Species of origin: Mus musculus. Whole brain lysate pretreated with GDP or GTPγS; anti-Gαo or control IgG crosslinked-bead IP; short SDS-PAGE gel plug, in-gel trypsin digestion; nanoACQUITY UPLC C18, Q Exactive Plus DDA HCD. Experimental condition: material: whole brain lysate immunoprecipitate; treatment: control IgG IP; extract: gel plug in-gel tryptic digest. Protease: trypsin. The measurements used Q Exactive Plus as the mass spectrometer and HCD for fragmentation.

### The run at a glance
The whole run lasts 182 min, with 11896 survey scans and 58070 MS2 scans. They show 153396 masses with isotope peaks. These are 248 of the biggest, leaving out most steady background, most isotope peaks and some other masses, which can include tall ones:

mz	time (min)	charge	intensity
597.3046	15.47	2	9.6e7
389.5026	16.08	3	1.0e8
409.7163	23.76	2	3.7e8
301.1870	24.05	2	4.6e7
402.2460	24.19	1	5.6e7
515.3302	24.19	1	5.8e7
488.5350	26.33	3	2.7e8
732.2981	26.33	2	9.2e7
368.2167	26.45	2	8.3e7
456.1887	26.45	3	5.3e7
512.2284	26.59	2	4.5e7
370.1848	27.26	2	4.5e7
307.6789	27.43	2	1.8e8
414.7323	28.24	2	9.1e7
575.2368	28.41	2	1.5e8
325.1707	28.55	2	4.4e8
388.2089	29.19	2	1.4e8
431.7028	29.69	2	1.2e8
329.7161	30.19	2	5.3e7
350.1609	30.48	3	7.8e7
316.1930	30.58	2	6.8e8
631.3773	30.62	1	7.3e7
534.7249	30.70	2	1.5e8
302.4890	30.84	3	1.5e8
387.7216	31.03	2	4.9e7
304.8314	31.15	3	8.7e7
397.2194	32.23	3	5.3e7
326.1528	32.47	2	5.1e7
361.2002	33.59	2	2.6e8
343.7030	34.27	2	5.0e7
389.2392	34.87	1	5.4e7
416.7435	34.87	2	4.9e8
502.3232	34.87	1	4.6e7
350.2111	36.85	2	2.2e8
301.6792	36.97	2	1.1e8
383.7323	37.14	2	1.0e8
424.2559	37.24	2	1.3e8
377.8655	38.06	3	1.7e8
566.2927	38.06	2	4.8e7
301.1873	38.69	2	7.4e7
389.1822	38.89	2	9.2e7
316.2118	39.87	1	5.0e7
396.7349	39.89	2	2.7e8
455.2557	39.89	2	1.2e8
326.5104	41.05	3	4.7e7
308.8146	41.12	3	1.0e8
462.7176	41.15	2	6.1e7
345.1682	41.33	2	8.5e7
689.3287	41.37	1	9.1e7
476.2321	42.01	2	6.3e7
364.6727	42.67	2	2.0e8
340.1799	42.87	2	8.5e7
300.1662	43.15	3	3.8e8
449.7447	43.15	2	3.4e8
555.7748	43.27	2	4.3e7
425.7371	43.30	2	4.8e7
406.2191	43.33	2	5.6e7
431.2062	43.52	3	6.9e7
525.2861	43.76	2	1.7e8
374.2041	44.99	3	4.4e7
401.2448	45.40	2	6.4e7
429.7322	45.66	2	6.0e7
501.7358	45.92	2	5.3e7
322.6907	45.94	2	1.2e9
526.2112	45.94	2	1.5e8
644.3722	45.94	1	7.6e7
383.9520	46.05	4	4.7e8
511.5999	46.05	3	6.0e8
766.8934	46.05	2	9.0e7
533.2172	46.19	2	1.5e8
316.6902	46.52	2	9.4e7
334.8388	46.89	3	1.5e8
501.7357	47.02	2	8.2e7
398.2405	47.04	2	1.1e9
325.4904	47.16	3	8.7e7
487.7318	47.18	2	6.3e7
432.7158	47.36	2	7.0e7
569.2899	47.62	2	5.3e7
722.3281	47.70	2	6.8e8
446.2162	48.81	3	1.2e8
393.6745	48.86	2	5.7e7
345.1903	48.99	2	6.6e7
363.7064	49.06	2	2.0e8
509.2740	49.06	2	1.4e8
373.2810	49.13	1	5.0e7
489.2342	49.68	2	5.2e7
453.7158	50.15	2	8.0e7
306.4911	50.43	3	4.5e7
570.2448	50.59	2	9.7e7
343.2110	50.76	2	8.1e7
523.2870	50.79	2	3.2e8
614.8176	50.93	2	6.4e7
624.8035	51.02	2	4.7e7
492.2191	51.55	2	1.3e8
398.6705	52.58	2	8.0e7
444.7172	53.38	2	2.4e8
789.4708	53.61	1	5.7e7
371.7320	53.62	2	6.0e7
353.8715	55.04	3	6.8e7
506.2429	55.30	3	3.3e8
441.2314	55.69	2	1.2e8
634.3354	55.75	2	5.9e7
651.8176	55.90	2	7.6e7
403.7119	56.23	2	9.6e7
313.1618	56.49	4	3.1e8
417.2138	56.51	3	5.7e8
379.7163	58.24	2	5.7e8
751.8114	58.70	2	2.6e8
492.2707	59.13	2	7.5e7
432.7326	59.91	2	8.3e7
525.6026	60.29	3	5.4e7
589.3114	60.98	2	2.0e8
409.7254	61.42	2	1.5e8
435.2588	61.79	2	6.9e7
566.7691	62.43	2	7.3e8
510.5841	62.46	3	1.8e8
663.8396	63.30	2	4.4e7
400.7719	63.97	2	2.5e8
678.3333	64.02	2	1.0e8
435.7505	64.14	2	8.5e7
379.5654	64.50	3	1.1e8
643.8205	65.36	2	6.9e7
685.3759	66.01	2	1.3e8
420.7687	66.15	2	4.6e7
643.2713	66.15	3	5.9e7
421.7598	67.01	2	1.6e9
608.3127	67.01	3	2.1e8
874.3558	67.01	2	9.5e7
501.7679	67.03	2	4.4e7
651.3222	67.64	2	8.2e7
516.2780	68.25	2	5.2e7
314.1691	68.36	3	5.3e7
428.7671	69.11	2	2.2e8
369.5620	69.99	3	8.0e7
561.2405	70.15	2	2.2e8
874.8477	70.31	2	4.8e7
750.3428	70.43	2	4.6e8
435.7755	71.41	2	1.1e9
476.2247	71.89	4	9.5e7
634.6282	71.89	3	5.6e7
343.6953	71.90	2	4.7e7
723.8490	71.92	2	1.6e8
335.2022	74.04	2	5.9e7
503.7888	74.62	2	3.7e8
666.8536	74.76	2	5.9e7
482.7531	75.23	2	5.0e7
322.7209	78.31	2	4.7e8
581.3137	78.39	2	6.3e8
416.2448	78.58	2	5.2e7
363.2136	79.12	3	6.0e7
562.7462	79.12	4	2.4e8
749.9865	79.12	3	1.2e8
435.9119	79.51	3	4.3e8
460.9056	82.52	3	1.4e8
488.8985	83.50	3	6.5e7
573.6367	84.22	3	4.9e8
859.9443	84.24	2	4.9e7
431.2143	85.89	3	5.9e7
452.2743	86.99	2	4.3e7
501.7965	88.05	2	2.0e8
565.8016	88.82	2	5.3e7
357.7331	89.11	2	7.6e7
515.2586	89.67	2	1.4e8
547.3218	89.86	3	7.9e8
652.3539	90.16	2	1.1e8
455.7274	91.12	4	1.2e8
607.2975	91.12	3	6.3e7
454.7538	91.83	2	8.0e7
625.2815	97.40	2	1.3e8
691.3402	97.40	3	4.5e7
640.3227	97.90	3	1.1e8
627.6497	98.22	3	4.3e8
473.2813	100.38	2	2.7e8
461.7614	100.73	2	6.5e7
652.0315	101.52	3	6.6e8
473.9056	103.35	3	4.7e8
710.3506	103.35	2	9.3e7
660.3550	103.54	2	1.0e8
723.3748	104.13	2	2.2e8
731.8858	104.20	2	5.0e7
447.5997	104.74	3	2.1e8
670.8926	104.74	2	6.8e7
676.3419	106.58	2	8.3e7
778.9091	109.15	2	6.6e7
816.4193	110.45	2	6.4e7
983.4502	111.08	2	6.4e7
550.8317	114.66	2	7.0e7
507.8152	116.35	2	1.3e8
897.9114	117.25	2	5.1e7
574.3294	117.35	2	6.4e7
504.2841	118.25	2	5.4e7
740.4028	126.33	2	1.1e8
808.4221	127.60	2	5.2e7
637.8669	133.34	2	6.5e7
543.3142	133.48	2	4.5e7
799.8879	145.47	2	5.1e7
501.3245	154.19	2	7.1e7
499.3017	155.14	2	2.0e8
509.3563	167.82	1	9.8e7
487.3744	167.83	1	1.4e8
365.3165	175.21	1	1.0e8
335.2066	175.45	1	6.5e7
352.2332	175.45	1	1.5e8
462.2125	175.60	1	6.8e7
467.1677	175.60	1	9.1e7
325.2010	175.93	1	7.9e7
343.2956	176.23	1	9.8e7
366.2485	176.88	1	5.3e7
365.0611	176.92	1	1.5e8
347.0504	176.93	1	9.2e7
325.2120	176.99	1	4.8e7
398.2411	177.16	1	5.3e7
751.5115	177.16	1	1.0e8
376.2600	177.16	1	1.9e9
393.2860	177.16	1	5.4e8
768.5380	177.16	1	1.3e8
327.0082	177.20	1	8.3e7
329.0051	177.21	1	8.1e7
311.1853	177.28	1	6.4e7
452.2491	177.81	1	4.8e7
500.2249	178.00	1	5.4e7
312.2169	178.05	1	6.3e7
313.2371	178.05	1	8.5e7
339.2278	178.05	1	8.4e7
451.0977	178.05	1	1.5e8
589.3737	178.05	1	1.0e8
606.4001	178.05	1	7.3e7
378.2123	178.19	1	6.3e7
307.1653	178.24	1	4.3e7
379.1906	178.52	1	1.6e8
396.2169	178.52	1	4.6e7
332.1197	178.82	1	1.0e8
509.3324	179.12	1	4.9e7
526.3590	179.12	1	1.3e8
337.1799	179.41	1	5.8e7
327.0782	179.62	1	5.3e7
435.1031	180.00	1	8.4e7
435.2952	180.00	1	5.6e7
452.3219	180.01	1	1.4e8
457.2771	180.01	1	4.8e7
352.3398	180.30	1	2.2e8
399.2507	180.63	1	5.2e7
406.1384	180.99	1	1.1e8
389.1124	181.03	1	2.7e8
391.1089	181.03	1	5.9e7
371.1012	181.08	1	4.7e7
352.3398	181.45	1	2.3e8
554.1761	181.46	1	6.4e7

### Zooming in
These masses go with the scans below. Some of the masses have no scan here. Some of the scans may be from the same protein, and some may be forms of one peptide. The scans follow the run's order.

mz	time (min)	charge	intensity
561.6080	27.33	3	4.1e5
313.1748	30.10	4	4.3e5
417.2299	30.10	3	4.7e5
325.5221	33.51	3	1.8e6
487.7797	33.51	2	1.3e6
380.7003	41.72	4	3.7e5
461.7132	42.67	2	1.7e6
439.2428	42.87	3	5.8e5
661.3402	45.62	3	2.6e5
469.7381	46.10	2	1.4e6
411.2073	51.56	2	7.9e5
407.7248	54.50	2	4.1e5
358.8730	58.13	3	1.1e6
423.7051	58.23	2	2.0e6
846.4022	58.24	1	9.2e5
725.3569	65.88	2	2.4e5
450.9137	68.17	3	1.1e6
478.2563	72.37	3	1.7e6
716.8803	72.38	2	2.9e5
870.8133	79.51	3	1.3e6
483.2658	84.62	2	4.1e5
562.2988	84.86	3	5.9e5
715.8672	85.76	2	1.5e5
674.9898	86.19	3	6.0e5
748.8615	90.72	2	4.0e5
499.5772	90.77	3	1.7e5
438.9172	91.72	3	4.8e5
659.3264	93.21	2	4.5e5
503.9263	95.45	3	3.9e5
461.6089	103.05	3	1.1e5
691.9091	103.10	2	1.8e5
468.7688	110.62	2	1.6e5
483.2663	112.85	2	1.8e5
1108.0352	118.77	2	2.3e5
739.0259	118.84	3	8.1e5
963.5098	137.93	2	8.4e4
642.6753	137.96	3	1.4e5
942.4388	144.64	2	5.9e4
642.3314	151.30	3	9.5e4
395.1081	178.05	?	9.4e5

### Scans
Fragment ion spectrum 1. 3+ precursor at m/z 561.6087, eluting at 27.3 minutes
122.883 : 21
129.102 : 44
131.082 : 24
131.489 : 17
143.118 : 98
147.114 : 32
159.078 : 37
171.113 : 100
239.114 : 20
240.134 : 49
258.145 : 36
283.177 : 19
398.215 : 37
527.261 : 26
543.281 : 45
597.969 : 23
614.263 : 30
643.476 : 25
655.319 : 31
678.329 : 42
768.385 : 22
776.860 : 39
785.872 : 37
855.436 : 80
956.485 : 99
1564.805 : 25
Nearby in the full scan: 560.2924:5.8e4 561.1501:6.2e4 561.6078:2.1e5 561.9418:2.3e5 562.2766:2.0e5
Peptide call: LGSASSSHTSIQENHK
ID confidence: confident
Alternatives: nothing close
Matched peaks: 129.102: y1-H2O; 131.082: SA-CO internal; 143.118: a2; 147.114: y1; 159.078: SA internal; 171.113: b2; 239.114: HT internal; 240.134: b3-H2O; 258.145: b3; 398.215: y3; 527.261: y4; 655.319: y5; 776.860: y15-NH3++; 855.436: y7; 956.485: y8

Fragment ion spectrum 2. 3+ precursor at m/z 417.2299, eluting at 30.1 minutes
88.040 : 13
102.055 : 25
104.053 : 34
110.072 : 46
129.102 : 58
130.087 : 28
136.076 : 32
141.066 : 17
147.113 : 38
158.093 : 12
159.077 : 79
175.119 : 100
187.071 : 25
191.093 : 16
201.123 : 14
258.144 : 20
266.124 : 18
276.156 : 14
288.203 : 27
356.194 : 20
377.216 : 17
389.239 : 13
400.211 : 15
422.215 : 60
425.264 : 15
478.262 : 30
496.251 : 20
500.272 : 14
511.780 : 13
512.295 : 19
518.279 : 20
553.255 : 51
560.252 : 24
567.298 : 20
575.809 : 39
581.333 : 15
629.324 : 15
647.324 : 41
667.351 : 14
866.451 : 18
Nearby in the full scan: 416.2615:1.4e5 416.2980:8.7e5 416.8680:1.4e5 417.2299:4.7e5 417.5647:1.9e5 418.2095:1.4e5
Peptide call: VQRPGEASHLR
ID confidence: confident
Alternatives: nothing close
Matched peaks: 102.055: immonium E; 110.072: immonium H; 158.093: y1-NH3; 175.119: y1; 288.203: y2; 425.264: y3; 511.780: y9++; 512.295: y4; 567.298: y10-NH3++; 575.809: y10++; 667.351: b6; 866.451: y8

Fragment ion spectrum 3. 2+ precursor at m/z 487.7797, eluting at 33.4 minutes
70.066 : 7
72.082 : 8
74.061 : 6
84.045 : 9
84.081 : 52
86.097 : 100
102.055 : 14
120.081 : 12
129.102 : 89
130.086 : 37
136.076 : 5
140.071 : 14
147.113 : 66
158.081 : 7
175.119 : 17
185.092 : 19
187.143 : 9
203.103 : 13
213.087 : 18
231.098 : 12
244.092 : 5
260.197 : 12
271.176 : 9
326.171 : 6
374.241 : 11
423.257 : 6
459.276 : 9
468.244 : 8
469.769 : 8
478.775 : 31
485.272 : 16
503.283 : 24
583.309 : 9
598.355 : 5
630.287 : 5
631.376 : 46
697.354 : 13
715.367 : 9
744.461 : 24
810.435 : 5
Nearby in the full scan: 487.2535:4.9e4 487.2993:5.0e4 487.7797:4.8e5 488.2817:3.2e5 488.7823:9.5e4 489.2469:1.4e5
Peptide call: ETIKENIK
ID confidence: confident
Alternatives: nothing close
Matched peaks: 74.061: immonium T; 84.045: immonium E-H2O; 84.081: immonium K-NH3; 86.097: immonium L/I; 102.055: a1; 129.102: y1-H2O; 130.086: y1-NH3; 147.113: y1; 203.103: a2; 213.087: b2-H2O; 231.098: b2; 244.092: EN internal; 260.197: y2; 326.171: b3-H2O; 374.241: y3; 423.257: y7++; 478.775: precursor-H2O++; 485.272: y4-H2O; 503.283: y4; 583.309: b5-H2O; 631.376: y5; 697.354: b6-H2O; 715.367: b6; 744.461: y6; 810.435: b7-H2O

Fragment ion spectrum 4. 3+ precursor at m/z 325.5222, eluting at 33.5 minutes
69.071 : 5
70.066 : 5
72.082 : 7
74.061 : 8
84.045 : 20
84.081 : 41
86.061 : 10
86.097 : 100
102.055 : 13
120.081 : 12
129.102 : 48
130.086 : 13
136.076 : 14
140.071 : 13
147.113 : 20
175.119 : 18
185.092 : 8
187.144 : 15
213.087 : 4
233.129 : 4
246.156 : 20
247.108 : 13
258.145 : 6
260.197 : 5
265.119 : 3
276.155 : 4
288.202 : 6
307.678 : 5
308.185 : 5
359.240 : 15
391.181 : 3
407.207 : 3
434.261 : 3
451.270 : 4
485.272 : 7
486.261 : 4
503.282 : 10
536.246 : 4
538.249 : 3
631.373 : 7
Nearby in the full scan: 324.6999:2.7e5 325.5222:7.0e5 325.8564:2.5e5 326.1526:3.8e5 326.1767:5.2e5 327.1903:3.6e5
Same neutral mass as scan 3, at another charge and at about the same time. Recurring here: scan 3's y1, y2, y4 and y5.
Peptide call: ETIKENIK
ID confidence: confident
Alternatives: nothing close
Matched peaks: 74.061: y1++; 84.045: immonium E-H2O; 84.081: immonium K-NH3; 86.097: immonium L/I; 102.055: a1; 129.102: y1-H2O; 130.086: y1-NH3; 147.113: y1; 213.087: b2-H2O; 260.197: y2; 307.678: y5-NH3++; 485.272: y4-H2O; 486.261: y4-NH3; 503.282: y4; 631.373: y5

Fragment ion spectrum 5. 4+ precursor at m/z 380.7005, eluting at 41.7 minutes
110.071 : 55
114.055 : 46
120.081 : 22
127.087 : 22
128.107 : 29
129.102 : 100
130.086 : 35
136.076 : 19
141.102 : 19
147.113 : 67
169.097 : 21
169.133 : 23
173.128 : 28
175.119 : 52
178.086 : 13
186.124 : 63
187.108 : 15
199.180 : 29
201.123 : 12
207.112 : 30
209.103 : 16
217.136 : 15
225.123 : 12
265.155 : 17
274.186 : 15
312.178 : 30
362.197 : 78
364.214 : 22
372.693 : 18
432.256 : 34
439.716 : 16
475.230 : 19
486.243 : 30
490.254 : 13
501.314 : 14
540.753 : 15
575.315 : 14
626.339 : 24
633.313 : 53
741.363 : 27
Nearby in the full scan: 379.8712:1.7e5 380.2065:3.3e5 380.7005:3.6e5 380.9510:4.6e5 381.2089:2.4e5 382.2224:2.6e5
Peptide call: NVILMAHDGKEHR
ID confidence: confident
Alternatives: nothing close
Matched peaks: 110.071: immonium H; 175.119: y1; 186.124: a2; 312.178: y2; 439.716: y7++; 475.230: y8++; 540.753: y9++; 626.339: y5; 741.363: y6

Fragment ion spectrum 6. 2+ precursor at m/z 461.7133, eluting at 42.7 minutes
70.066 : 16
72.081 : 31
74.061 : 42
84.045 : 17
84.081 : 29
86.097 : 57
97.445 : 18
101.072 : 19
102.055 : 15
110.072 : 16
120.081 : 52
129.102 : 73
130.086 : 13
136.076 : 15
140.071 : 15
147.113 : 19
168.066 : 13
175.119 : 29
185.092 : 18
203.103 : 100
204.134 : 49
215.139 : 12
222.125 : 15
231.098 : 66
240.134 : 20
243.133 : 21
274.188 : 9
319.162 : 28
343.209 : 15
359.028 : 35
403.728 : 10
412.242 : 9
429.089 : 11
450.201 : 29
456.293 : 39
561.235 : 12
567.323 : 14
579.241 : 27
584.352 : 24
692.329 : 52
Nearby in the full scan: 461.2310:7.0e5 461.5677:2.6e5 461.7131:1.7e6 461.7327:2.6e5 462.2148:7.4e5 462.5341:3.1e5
Peptide call: TEIEMDGK
ID confidence: confident
Alternatives: nothing close
Matched peaks: 74.061: a1; 84.045: immonium E-H2O; 84.081: immonium K-NH3; 86.097: immonium L/I; 102.055: immonium E; 129.102: y1-H2O; 130.086: y1-NH3; 147.113: y1; 203.103: a2; 204.134: y2; 215.139: EI-CO internal; 231.098: b2; 243.133: EI internal; 319.162: y3; 450.201: y4; 561.235: y5-H2O; 579.241: y5; 692.329: y6

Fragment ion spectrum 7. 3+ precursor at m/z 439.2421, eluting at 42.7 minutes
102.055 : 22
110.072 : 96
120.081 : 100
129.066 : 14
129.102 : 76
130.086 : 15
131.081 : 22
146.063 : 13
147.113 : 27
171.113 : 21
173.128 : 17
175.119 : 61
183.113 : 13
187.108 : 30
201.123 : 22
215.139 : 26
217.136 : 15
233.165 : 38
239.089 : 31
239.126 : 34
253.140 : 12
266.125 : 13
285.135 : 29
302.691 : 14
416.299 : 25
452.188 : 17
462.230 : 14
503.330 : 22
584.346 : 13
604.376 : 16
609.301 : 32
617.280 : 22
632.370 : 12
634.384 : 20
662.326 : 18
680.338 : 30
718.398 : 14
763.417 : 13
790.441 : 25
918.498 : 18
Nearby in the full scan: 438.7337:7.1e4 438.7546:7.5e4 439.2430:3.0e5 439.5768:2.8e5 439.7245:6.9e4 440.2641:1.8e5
Peptide call: IFHQADTSLKR
ID confidence: confident
Alternatives: nothing close
Matched peaks: 110.072: immonium H; 120.081: immonium F; 175.119: y1; 233.165: a2; 302.691: y5++; 416.299: y3; 452.188: HQAD internal; 503.330: y4; 604.376: y5; 790.441: y7; 918.498: y8

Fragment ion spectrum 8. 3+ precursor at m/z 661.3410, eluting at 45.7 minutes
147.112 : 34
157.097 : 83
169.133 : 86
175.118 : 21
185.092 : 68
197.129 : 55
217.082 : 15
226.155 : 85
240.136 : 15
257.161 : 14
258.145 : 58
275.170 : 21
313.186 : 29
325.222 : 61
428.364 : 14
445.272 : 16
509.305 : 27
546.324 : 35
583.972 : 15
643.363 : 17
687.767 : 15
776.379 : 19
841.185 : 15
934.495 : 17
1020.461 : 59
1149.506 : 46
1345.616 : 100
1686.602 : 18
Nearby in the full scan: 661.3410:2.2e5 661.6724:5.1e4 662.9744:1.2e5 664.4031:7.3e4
Peptide call: SPKPVKPVEDEDDTGLQK
ID confidence: confident
Alternatives: nothing close
Matched peaks: 147.112: y1; 157.097: b3++; 169.133: PV-CO internal; 185.092: b2; 197.129: PV internal; 217.082: DT internal; 226.155: PK internal; 257.161: y2-H2O; 258.145: y2-NH3; 275.170: y2; 313.186: b3; 325.222: KPV internal; 445.272: y4; 509.305: b5; 546.324: y5; 776.379: y7; 1020.461: y9; 1149.506: y10; 1345.616: y12

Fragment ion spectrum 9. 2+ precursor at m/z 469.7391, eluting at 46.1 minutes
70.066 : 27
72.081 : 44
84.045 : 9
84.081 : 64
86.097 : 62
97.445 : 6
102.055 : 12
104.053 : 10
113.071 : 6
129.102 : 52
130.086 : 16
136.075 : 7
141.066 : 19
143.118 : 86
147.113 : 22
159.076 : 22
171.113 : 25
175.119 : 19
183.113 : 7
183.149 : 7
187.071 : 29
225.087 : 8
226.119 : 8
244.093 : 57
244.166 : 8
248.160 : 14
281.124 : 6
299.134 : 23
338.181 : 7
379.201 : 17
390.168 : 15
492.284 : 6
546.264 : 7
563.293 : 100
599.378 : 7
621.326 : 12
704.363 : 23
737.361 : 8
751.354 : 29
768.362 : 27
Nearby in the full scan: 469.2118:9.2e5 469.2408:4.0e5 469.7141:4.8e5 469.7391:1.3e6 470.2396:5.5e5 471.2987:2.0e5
Peptide call: AVM(+15.99)EIMTK
ID confidence: confident
Alternatives: nothing close
Matched peaks: 72.081: immonium V; 84.045: immonium E-H2O; 84.081: immonium K-NH3; 86.097: immonium L/I; 102.055: immonium E; 104.053: immonium M; 129.102: y1-H2O; 130.086: y1-NH3; 143.118: a2; 147.113: y1; 171.113: b2; 248.160: y2; 379.201: y3; 390.168: M(+15.99)EI internal; 492.284: y4; 621.326: y5; 704.363: y6-CH4SO; 768.362: y6

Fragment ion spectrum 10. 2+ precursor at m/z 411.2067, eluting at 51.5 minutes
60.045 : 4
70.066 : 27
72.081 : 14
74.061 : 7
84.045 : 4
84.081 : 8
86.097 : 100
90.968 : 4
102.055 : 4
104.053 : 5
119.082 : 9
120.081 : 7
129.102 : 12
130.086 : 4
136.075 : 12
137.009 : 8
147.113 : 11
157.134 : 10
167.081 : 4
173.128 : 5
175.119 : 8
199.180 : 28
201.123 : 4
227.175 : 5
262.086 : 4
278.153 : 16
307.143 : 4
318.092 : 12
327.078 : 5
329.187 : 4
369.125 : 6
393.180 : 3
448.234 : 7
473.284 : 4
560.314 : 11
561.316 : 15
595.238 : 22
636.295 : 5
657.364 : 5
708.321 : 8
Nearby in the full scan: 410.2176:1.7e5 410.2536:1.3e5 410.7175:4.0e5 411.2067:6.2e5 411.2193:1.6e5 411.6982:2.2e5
Peptide call: LLSDDMK
ID confidence: confident
Alternatives: nothing close
Matched peaks: 60.045: immonium S; 84.081: immonium K-NH3; 86.097: immonium L/I; 104.053: immonium M; 129.102: y1-H2O; 130.086: y1-NH3; 147.113: y1; 173.128: LS-CO internal; 199.180: a2; 201.123: LS internal; 227.175: b2; 278.153: y2; 318.092: SDD internal; 393.180: y3; 595.238: y5; 708.321: y6

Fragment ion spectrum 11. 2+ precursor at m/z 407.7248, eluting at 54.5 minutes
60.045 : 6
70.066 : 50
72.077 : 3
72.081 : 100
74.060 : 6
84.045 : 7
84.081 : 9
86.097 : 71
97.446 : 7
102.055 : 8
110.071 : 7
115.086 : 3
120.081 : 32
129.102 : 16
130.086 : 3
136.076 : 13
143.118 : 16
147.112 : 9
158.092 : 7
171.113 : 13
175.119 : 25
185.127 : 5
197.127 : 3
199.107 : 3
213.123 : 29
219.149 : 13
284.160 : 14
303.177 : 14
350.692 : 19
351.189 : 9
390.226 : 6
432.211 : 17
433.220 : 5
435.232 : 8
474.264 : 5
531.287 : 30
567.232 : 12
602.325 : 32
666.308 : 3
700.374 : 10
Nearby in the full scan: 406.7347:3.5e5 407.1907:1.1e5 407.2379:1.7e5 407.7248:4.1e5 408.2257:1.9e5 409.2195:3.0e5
Peptide call: (+42.01)-AVAVEGAR
ID confidence: confident
Alternatives: nothing close
Matched peaks: 72.081: immonium V; 84.045: immonium E-H2O; 102.055: immonium E; 158.092: y1-NH3; 175.119: y1; 185.127: a2; 213.123: b2; 284.160: b3; 303.177: y3; 531.287: y5; 602.325: y6

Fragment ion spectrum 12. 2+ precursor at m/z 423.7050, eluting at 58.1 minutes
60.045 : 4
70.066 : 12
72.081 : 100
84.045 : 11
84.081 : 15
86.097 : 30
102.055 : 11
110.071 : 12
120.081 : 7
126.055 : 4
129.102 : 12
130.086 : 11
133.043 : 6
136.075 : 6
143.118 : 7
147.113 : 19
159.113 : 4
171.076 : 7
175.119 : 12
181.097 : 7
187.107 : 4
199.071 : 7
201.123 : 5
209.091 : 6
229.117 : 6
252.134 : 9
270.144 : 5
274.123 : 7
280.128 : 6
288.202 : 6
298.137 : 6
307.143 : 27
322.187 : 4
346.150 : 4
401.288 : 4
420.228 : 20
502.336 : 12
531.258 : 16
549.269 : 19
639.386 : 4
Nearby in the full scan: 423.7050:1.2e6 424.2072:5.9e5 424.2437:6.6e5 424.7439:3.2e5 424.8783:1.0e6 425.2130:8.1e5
Peptide call: (-17.03)-QSVELC(+57.02)K
ID confidence: confident
Alternatives: nothing close
Matched peaks: 60.045: immonium S; 72.081: immonium V; 84.045: a1; 84.081: immonium K-NH3; 86.097: immonium L/I; 102.055: immonium E; 129.102: y1-H2O; 130.086: y1-NH3; 133.043: immonium C(cam); 147.113: y1; 159.113: SV-CO internal; 171.076: a2; 187.107: SV internal; 199.071: b2; 201.123: VE-CO internal; 229.117: VE internal; 270.144: a3; 274.123: LC(+57.02) internal; 280.128: b3-H2O; 298.137: b3; 307.143: y2; 420.228: y3; 531.258: y4-H2O; 549.269: y4

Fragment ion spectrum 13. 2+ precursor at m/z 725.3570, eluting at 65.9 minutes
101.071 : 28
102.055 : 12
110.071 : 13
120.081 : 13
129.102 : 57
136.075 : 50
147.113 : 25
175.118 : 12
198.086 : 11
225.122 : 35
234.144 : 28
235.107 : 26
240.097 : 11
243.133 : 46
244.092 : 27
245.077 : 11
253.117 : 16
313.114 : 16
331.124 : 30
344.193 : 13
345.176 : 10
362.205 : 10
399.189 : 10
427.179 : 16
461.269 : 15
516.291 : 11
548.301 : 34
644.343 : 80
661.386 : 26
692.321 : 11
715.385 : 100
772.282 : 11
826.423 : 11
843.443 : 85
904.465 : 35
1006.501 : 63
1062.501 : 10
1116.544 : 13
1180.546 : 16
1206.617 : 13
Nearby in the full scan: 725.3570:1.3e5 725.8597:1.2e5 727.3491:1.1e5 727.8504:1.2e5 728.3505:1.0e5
Peptide call: QDSLYQAGAANVGR
ID confidence: confident
Alternatives: nothing close
Matched peaks: 101.071: a1; 136.075: immonium Y; 175.118: y1; 244.092: b2; 313.114: b3-H2O; 331.124: b3; 427.179: b4-NH3; 516.291: y5; 644.343: y7; 715.385: y8; 826.423: y9-NH3; 843.443: y9; 1006.501: y10; 1206.617: y12

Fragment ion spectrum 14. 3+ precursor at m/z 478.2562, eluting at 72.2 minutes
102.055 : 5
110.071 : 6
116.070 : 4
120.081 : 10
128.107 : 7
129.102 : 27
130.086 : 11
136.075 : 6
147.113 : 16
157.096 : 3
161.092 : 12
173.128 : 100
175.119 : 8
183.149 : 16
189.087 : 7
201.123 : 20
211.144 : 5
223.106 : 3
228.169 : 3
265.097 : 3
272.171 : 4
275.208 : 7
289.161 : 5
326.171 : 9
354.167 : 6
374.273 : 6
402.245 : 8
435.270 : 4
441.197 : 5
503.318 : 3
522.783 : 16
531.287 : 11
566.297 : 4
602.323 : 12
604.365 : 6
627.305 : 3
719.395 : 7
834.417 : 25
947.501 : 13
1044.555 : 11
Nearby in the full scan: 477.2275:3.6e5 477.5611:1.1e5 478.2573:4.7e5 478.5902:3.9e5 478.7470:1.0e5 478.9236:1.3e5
Peptide call: SLTSPLDDTEVKK
ID confidence: confident
Alternatives: nothing close
Matched peaks: 102.055: immonium E; 129.102: y1-H2O; 130.086: y1-NH3; 147.113: y1; 161.092: TS-CO internal; 173.128: a2; 183.149: PL-CO internal; 189.087: TS internal; 201.123: b2; 211.144: PL internal; 228.169: VK internal; 275.208: y2; 326.171: PLD internal; 374.273: y3; 441.197: PLDD internal; 503.318: y4; 522.783: y9++; 566.297: y10++; 604.365: y5; 719.395: y6; 834.417: y7; 947.501: y8; 1044.555: y9

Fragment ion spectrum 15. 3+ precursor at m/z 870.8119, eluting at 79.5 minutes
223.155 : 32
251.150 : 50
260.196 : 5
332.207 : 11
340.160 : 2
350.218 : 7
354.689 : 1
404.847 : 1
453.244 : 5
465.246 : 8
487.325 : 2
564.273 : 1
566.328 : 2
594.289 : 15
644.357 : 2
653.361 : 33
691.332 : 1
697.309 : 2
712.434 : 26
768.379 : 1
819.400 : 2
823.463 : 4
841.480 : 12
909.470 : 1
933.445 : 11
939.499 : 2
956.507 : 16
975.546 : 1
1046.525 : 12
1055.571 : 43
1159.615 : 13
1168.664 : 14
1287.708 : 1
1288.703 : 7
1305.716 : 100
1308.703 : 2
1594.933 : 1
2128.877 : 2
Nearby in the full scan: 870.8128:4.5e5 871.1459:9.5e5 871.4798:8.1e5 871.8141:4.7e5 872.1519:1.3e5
Peptide call: unknown

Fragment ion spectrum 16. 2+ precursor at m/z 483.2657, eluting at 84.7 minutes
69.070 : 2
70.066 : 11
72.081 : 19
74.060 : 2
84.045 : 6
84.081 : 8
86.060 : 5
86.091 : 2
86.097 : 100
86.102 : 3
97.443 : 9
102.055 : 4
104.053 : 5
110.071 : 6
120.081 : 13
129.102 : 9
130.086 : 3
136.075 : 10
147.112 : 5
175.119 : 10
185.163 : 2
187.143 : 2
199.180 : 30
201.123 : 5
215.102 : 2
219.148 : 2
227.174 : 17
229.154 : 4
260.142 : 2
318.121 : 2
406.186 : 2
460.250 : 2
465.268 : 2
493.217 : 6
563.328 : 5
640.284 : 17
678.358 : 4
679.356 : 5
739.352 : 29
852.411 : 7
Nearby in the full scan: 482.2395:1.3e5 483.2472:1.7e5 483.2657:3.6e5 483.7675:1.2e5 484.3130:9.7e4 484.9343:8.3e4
Peptide call: IIVFSAC(+57.02)R
ID confidence: confident
Alternatives: nothing close
Matched peaks: 72.081: immonium V; 86.097: immonium L/I; 120.081: immonium F; 175.119: y1; 199.180: a2; 227.174: b2; 318.121: y2-NH3; 406.186: y3; 493.217: y4; 640.284: y5; 739.352: y6

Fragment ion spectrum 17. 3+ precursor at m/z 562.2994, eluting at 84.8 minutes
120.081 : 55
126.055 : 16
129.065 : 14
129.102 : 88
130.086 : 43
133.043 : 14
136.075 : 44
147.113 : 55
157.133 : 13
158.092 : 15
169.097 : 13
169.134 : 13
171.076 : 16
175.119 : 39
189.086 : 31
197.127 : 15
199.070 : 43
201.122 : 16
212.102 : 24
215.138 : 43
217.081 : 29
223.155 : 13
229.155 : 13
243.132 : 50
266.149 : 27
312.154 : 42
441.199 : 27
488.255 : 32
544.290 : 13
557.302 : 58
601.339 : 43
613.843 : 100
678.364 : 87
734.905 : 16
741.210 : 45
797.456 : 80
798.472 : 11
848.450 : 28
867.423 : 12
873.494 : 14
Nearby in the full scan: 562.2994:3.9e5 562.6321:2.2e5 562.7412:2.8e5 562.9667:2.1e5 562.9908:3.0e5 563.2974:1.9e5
Peptide call: ESLELC(+57.02)RPVLQQGR
ID confidence: confident
Alternatives: nothing close
Matched peaks: 133.043: immonium C(cam); 158.092: y1-NH3; 169.134: PV-CO internal; 175.119: y1; 189.086: a2; 197.127: PV internal; 199.070: b2-H2O; 201.122: SL internal; 215.138: LE-CO internal; 217.081: b2; 243.132: LE internal; 312.154: b3-H2O; 441.199: b4-H2O; 488.255: y4; 557.302: y9++; 601.339: y5; 613.843: y10++; 678.364: y11++; 734.905: y12++; 797.456: y7

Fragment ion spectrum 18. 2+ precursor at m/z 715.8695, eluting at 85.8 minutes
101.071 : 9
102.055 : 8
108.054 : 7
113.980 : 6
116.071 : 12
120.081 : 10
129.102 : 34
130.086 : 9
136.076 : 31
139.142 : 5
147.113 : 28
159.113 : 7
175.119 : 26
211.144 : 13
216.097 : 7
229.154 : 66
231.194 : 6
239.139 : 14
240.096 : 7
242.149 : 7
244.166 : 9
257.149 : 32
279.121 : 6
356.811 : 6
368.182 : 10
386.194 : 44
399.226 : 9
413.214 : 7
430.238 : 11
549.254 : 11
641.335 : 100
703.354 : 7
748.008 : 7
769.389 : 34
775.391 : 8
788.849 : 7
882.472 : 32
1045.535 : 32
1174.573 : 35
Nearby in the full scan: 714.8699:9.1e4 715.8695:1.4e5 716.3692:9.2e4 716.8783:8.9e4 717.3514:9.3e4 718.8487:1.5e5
Peptide call: (+42.01)-TIEYLQPNPASR
ID confidence: fairly confident
Alternatives: nothing close
Matched peaks: 101.071: immonium Q; 102.055: immonium E; 116.071: a1; 136.076: immonium Y; 175.119: y1; 229.154: a2; 239.139: b2-H2O; 242.149: LQ internal; 257.149: b2; 368.182: b3-H2O; 386.194: b3; 413.214: y4-NH3; 430.238: y4; 549.254: b4; 641.335: y6; 769.389: y7; 882.472: y8; 1045.535: y9; 1174.573: y10

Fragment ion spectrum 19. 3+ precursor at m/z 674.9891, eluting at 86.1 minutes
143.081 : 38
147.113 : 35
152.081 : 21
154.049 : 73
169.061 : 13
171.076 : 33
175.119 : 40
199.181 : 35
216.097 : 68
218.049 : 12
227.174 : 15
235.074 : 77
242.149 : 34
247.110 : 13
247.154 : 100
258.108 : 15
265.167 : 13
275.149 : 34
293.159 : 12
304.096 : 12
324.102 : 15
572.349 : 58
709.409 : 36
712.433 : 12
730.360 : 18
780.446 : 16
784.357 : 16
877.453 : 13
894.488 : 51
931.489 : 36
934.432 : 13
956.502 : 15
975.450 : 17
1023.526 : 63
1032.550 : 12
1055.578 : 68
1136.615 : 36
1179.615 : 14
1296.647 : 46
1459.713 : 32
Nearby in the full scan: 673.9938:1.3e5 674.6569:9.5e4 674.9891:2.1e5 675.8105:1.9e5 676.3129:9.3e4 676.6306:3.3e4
Peptide call: not identified

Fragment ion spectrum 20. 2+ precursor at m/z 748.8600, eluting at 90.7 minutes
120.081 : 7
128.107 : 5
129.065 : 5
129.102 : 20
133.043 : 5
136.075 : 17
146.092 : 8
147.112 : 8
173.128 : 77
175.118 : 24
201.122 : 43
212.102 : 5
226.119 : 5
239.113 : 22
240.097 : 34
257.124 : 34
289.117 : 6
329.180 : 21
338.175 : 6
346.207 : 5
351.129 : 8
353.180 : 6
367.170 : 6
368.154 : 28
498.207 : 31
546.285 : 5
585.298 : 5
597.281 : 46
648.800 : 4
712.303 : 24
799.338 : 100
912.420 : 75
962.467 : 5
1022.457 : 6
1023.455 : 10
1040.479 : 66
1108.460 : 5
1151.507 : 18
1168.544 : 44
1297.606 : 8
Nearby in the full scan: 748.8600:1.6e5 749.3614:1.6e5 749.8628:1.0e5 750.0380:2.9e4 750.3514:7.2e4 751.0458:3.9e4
Peptide call: SLQQQLSDVC(+57.02)YR
ID confidence: confident
Alternatives: nothing close
Matched peaks: 133.043: immonium C(cam); 136.075: immonium Y; 173.128: a2; 175.118: y1; 201.122: b2; 257.124: QQ internal; 329.180: b3; 498.207: y3; 585.298: b5; 597.281: y4; 648.800: y10++; 712.303: y5; 799.338: y6; 912.420: y7; 1022.457: y8-H2O; 1023.455: y8-NH3; 1040.479: y8; 1151.507: y9-NH3; 1168.544: y9

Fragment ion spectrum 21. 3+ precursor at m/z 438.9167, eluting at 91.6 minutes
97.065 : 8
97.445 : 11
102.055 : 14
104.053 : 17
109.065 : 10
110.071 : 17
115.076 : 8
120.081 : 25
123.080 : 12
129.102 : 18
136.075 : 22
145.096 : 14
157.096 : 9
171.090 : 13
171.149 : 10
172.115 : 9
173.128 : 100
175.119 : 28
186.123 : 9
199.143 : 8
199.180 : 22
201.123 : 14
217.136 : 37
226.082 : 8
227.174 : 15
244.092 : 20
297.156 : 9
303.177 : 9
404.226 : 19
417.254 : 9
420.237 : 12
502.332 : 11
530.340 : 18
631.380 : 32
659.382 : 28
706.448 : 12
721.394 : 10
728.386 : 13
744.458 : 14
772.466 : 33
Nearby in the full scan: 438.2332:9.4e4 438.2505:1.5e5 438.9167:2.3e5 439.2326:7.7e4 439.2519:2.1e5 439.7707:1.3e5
Peptide call: SLENVLEINKR
ID confidence: confident
Alternatives: nothing close
Matched peaks: 102.055: immonium E; 173.128: a2; 175.119: y1; 201.123: b2; 417.254: y3; 530.340: y4; 659.382: y5; 772.466: y6

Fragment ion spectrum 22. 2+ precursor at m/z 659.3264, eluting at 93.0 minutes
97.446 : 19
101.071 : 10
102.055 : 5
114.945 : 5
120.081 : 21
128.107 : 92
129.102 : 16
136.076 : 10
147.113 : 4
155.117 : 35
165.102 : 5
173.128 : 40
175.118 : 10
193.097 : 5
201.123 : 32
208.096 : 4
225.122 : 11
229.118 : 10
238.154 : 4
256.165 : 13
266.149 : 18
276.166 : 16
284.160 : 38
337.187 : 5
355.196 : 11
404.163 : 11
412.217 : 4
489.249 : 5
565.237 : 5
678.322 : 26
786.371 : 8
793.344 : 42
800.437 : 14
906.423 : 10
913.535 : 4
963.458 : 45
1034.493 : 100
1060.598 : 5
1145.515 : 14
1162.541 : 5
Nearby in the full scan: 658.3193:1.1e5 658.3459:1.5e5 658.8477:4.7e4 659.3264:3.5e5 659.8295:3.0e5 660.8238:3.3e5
Peptide call: (+42.01)-LQAGIDLC(+57.02)ETR
ID confidence: leaning
Alternatives: nothing close
Matched peaks: 101.071: immonium Q; 102.055: immonium E; 128.107: a1; 175.118: y1; 201.123: ID-CO internal; 229.118: ID internal; 256.165: a2; 266.149: b2-H2O; 276.166: y2; 284.160: b2; 337.187: b3-H2O; 355.196: b3; 412.217: b4; 565.237: y4; 678.322: y5; 793.344: y6; 906.423: y7; 963.458: y8; 1034.493: y9; 1145.515: y10-NH3; 1162.541: y10

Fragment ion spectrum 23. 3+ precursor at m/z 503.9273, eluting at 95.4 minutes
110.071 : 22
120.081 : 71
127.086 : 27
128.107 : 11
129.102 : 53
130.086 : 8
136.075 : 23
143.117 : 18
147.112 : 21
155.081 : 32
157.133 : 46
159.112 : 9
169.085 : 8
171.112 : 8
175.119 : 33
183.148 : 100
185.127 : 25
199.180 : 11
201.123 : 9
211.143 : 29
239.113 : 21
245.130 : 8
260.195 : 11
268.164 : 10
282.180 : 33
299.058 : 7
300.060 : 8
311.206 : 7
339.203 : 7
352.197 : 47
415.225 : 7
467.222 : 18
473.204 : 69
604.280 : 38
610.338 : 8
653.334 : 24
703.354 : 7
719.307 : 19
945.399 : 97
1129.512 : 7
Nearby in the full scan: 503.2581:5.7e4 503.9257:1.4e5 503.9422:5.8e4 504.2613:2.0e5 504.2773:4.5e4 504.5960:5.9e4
Peptide call: LGPLALPEDHYER
ID confidence: confident
Alternatives: nothing close
Matched peaks: 110.071: immonium H; 136.075: immonium Y; 143.117: a2; 171.112: b2; 175.119: y1; 268.164: b3; 282.180: PLA internal; 339.203: GPLA internal; 467.222: y3; 473.204: y7++; 604.280: y4; 719.307: y5; 945.399: y7; 1129.512: y9

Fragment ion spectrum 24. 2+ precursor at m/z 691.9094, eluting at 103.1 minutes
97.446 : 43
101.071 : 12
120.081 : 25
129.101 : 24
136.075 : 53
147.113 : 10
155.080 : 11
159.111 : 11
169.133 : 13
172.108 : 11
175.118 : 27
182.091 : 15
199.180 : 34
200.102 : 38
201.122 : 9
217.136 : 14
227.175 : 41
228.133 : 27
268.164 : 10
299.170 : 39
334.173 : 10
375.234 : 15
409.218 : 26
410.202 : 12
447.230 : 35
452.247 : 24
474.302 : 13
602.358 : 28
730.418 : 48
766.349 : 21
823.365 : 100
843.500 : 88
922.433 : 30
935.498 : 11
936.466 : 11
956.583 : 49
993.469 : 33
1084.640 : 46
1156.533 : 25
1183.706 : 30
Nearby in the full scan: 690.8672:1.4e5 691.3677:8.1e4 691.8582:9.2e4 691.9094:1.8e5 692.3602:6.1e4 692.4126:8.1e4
Peptide call: QAVQILQQVTVR
ID confidence: confident
Alternatives: nothing close
Matched peaks: 101.071: a1; 172.108: a2; 175.118: y1; 182.091: b2-H2O; 199.180: IL-CO internal; 200.102: b2; 201.122: VT internal; 227.175: IL internal; 228.133: VQ internal; 299.170: b3; 375.234: y3; 409.218: b4-H2O; 410.202: b4-NH3; 474.302: y4; 602.358: y5; 730.418: y6; 843.500: y7; 956.583: y8; 1084.640: y9; 1183.706: y10

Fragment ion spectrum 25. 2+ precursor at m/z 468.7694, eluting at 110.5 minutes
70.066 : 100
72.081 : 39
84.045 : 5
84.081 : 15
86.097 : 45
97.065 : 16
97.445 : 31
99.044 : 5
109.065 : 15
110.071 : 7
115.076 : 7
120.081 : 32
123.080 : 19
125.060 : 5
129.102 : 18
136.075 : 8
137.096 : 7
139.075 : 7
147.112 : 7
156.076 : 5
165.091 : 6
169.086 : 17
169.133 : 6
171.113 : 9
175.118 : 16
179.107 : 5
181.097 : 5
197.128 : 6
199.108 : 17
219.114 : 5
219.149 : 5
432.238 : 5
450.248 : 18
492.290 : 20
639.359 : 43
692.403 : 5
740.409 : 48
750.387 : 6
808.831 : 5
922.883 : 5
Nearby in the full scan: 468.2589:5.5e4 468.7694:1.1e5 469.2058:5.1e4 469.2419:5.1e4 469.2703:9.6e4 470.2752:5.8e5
Peptide call: VPTFAFVR
ID confidence: confident
Alternatives: nothing close
Matched peaks: 70.066: immonium P; 72.081: immonium V; 120.081: immonium F; 169.133: a2; 171.113: PT-CO internal; 175.118: y1; 181.097: PT-H2O internal; 197.128: b2; 199.108: PT internal; 219.114: FA internal; 492.290: y4; 639.359: y5; 740.409: y6

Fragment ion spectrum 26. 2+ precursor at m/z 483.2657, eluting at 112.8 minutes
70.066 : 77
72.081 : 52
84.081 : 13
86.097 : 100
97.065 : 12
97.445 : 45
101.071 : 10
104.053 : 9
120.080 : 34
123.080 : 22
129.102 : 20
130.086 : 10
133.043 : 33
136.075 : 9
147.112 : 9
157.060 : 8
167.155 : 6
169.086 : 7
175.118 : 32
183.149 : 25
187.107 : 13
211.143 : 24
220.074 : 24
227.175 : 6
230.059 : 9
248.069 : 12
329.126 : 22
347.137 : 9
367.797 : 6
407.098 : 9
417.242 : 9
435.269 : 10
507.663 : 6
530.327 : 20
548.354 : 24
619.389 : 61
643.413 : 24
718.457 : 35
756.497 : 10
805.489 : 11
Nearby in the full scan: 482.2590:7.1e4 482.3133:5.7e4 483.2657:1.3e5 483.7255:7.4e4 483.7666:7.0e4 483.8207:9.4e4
Peptide call: C(+57.02)SVALLFR
ID confidence: confident
Alternatives: nothing close
Matched peaks: 72.081: immonium V; 86.097: immonium L/I; 120.080: immonium F; 133.043: a1; 175.118: y1; 187.107: SV internal; 220.074: a2; 227.175: LL internal; 230.059: b2-H2O; 248.069: b2; 329.126: b3-H2O; 347.137: b3; 435.269: y3; 548.354: y4; 619.389: y5; 718.457: y6; 805.489: y7

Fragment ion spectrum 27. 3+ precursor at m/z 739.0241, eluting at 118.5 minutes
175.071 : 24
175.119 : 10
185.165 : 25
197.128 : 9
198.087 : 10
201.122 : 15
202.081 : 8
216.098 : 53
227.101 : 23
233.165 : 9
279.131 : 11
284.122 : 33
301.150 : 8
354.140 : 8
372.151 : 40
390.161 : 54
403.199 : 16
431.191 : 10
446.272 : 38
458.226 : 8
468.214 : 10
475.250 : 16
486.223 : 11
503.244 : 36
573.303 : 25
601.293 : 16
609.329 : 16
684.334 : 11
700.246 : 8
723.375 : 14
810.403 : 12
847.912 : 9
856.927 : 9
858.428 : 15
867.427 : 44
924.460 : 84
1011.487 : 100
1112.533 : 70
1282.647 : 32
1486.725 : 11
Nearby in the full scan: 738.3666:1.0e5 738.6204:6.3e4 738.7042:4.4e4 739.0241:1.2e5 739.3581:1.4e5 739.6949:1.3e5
Peptide call: SSSQIPEGFGLTSGGSNYSLAR
ID confidence: confident
Alternatives: nothing close
Matched peaks: 175.071: b2; 175.119: y1; 198.087: SQ-H2O internal; 201.122: SL internal; 202.081: SN internal; 216.098: SQ internal; 227.101: PE internal; 284.122: PEG internal; 372.151: b4-H2O; 390.161: b4; 431.191: PEGF internal; 446.272: y4; 475.250: a5; 486.223: b5-NH3; 503.244: b5; 601.293: PEGFGL internal; 609.329: y5; 723.375: y6; 810.403: y7; 847.912: y17-H2O++; 856.927: y17++; 867.427: y8; 924.460: y9; 1011.487: y10; 1112.533: y11; 1282.647: y13; 1486.725: y15

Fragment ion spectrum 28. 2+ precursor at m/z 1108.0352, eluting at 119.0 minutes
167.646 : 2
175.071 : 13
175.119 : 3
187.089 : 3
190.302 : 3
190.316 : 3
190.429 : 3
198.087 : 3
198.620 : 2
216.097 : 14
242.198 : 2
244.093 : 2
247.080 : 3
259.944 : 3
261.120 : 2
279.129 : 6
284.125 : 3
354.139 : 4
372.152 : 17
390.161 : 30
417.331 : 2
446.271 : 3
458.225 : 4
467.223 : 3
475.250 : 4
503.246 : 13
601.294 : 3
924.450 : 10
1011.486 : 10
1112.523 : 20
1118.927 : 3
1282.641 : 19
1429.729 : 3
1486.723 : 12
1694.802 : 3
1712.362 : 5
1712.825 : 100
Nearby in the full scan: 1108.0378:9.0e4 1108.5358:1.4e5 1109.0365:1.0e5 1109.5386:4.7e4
Same neutral mass as scan 27, in a different charge state. The peaks in common include scan 27's b5, y1, y4, y9, y10, y11, y13 and y15.
Peptide call: SSSQIPEGFGLTSGGSNYSLAR
ID confidence: confident
Alternatives: nothing close
Matched peaks: 175.071: b2; 175.119: y1; 198.087: SQ-H2O internal; 216.097: SQ internal; 244.093: b3-H2O; 284.125: PEG internal; 372.152: b4-H2O; 390.161: b4; 446.271: y4; 475.250: a5; 503.246: b5; 601.294: PEGFGL internal; 924.450: y9; 1011.486: y10; 1112.523: y11; 1282.641: y13; 1486.723: y15; 1694.802: y17-H2O; 1712.825: y17

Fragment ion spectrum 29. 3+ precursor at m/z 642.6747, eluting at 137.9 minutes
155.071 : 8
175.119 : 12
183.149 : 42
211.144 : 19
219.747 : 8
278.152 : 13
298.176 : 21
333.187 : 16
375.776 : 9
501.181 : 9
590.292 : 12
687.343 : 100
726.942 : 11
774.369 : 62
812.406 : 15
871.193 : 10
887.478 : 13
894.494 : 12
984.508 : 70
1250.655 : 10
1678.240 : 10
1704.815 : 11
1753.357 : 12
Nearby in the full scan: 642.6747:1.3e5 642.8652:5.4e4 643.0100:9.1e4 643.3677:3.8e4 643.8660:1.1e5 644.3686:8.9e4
Peptide call: QLANITMGLPLSPAADSAR
ID confidence: fairly confident
Alternatives: nothing close
Matched peaks: 175.119: y1; 183.149: LP-CO internal; 211.144: LP internal; 298.176: PLS internal; 333.187: y3; 590.292: y6; 687.343: y7; 774.369: y8; 812.406: b8-NH3; 984.508: y10

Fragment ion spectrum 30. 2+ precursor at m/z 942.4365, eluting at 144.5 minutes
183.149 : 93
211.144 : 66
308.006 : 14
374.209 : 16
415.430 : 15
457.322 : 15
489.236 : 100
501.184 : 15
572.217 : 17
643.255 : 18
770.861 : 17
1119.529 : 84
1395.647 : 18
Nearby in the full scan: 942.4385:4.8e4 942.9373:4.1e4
Peptide call: (+26.02)-ALYDFEPENEGELGFK
ID confidence: tentative
Alternatives: nothing close
Matched peaks: 183.149: a2; 211.144: b2; 374.209: b3; 489.236: b4; 1119.529: y10; 1395.647: y12

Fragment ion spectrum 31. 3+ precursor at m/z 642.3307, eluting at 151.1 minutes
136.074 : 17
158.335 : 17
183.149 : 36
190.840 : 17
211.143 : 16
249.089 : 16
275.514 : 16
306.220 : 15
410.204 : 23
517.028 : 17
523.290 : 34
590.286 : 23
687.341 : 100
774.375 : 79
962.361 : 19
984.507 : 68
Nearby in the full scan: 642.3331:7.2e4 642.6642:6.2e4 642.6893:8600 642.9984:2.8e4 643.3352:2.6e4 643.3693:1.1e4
Compared with scan 29, the neutral mass is about 1.03 Da lighter. Recurring here: scan 29's y6, y7, y8 and y10.
Peptide call: (-17.03)-QLANITM(+15.99)GLPLSPAADSAR
ID confidence: fairly confident
Alternatives: nothing close
Matched peaks: 183.149: LP-CO internal; 211.143: LP internal; 249.089: TM(+15.99) internal; 410.204: b4; 523.290: b5; 590.286: y6; 687.341: y7; 774.375: y8; 984.507: y10

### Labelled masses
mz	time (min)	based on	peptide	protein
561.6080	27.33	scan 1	LGSASSSHTSIQENHK	Camk4
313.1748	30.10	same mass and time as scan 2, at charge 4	VQRPGEASHLR	Sbf1
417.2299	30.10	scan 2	VQRPGEASHLR	Sbf1
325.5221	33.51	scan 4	ETIKENIK	Wdr7
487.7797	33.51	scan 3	ETIKENIK	Wdr7
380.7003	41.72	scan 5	NVILMAHDGKEHR	Wdr7
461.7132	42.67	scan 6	TEIEMDGK	Slc8a1
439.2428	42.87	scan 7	IFHQADTSLKR	Acsl6
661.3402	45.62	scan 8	SPKPVKPVEDEDDTGLQK	Pcdh1
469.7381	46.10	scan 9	AVM(+15.99)EIMTK	Sh3gl2
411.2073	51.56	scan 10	LLSDDMK	Acsl6
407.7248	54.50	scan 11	(+42.01)-AVAVEGAR	Pmm1
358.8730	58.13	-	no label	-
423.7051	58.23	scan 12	(-17.03)-QSVELC(+57.02)K	Cltc
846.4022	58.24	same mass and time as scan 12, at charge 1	(-17.03)-QSVELC(+57.02)K	Cltc
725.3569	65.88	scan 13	QDSLYQAGAANVGR	Lratd1
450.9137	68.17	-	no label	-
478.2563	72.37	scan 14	SLTSPLDDTEVKK	Vapb
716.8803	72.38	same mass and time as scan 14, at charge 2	SLTSPLDDTEVKK	Vapb
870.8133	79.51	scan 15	no label	-
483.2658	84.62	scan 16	IIVFSAC(+57.02)R	Arhgap1
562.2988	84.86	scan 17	ESLELC(+57.02)RPVLQQGR	Cltc
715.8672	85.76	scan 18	(+42.01)-TIEYLQPNPASR	Sh3gl2 (or a close relative)
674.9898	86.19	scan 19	no label	-
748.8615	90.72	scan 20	SLQQQLSDVC(+57.02)YR	Sestd1
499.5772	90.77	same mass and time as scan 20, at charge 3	SLQQQLSDVC(+57.02)YR	Sestd1
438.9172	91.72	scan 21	SLENVLEINKR	Dlg4
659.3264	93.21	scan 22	(+42.01)-LQAGIDLC(+57.02)ETR (uncertain)	Asrgl1, if the peptide is right
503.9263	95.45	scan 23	LGPLALPEDHYER	Pcdh1
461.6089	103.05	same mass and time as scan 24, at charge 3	QAVQILQQVTVR	Sh3gl2
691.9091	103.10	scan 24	QAVQILQQVTVR	Sh3gl2
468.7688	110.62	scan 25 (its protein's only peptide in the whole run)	VPTFAFVR	Urgcp (rests on one peptide)
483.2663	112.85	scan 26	C(+57.02)SVALLFR	Sbf1
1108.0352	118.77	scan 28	SSSQIPEGFGLTSGGSNYSLAR	Wdr7
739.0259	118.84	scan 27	SSSQIPEGFGLTSGGSNYSLAR	Wdr7
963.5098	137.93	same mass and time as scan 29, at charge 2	QLANITMGLPLSPAADSAR	Wdr7
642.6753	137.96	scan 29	QLANITMGLPLSPAADSAR	Wdr7
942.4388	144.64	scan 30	(+26.02)-ALYDFEPENEGELGFK (only a guess)	Sh3gl2, if the peptide is right
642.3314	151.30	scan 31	(-17.03)-QLANITM(+15.99)GLPLSPAADSAR	Wdr7
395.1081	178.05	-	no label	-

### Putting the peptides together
- Scans 2 and 26: 2 peptides of Myotubularin-related protein 5 (Sbf1, Q6ZPE2). These scans cover residues 209-216 and 489-499 of its 1867 residues.
- Scans 3, 4, 5, 27, 28, 29 and 31: 4 peptides of WD repeat-containing protein 7 (Wdr7, Q920I9). These scans cover residues 748-755, 1151-1172, 1234-1252 and 1474-1486 of its 1489 residues.
- Scans 7 and 10: 2 peptides of Long-chain-fatty-acid--CoA ligase 6 (Acsl6, Q91WC3). These scans cover residues 350-356 and 377-387 of its 697 residues.
- Scans 8 and 23: 2 peptides of Protocadherin 1 (Pcdh1, F7BJK1). These scans cover residues 757-774 and 918-930 of its 1077 residues.
- Scans 9, 18 and 24: 3 peptides of Endophilin-A1 (Sh3gl2, Q62420). These scans cover residues 46-65 and 228-239 of its 352 residues. 1 of the peptides could also come from a close relative. Scan 30 may belong here too.
- Scans 12 and 17: 2 peptides of Clathrin heavy chain 1 (Cltc, Q68FD5). These scans cover residues 431-444 and 1523-1529 of its 1675 residues.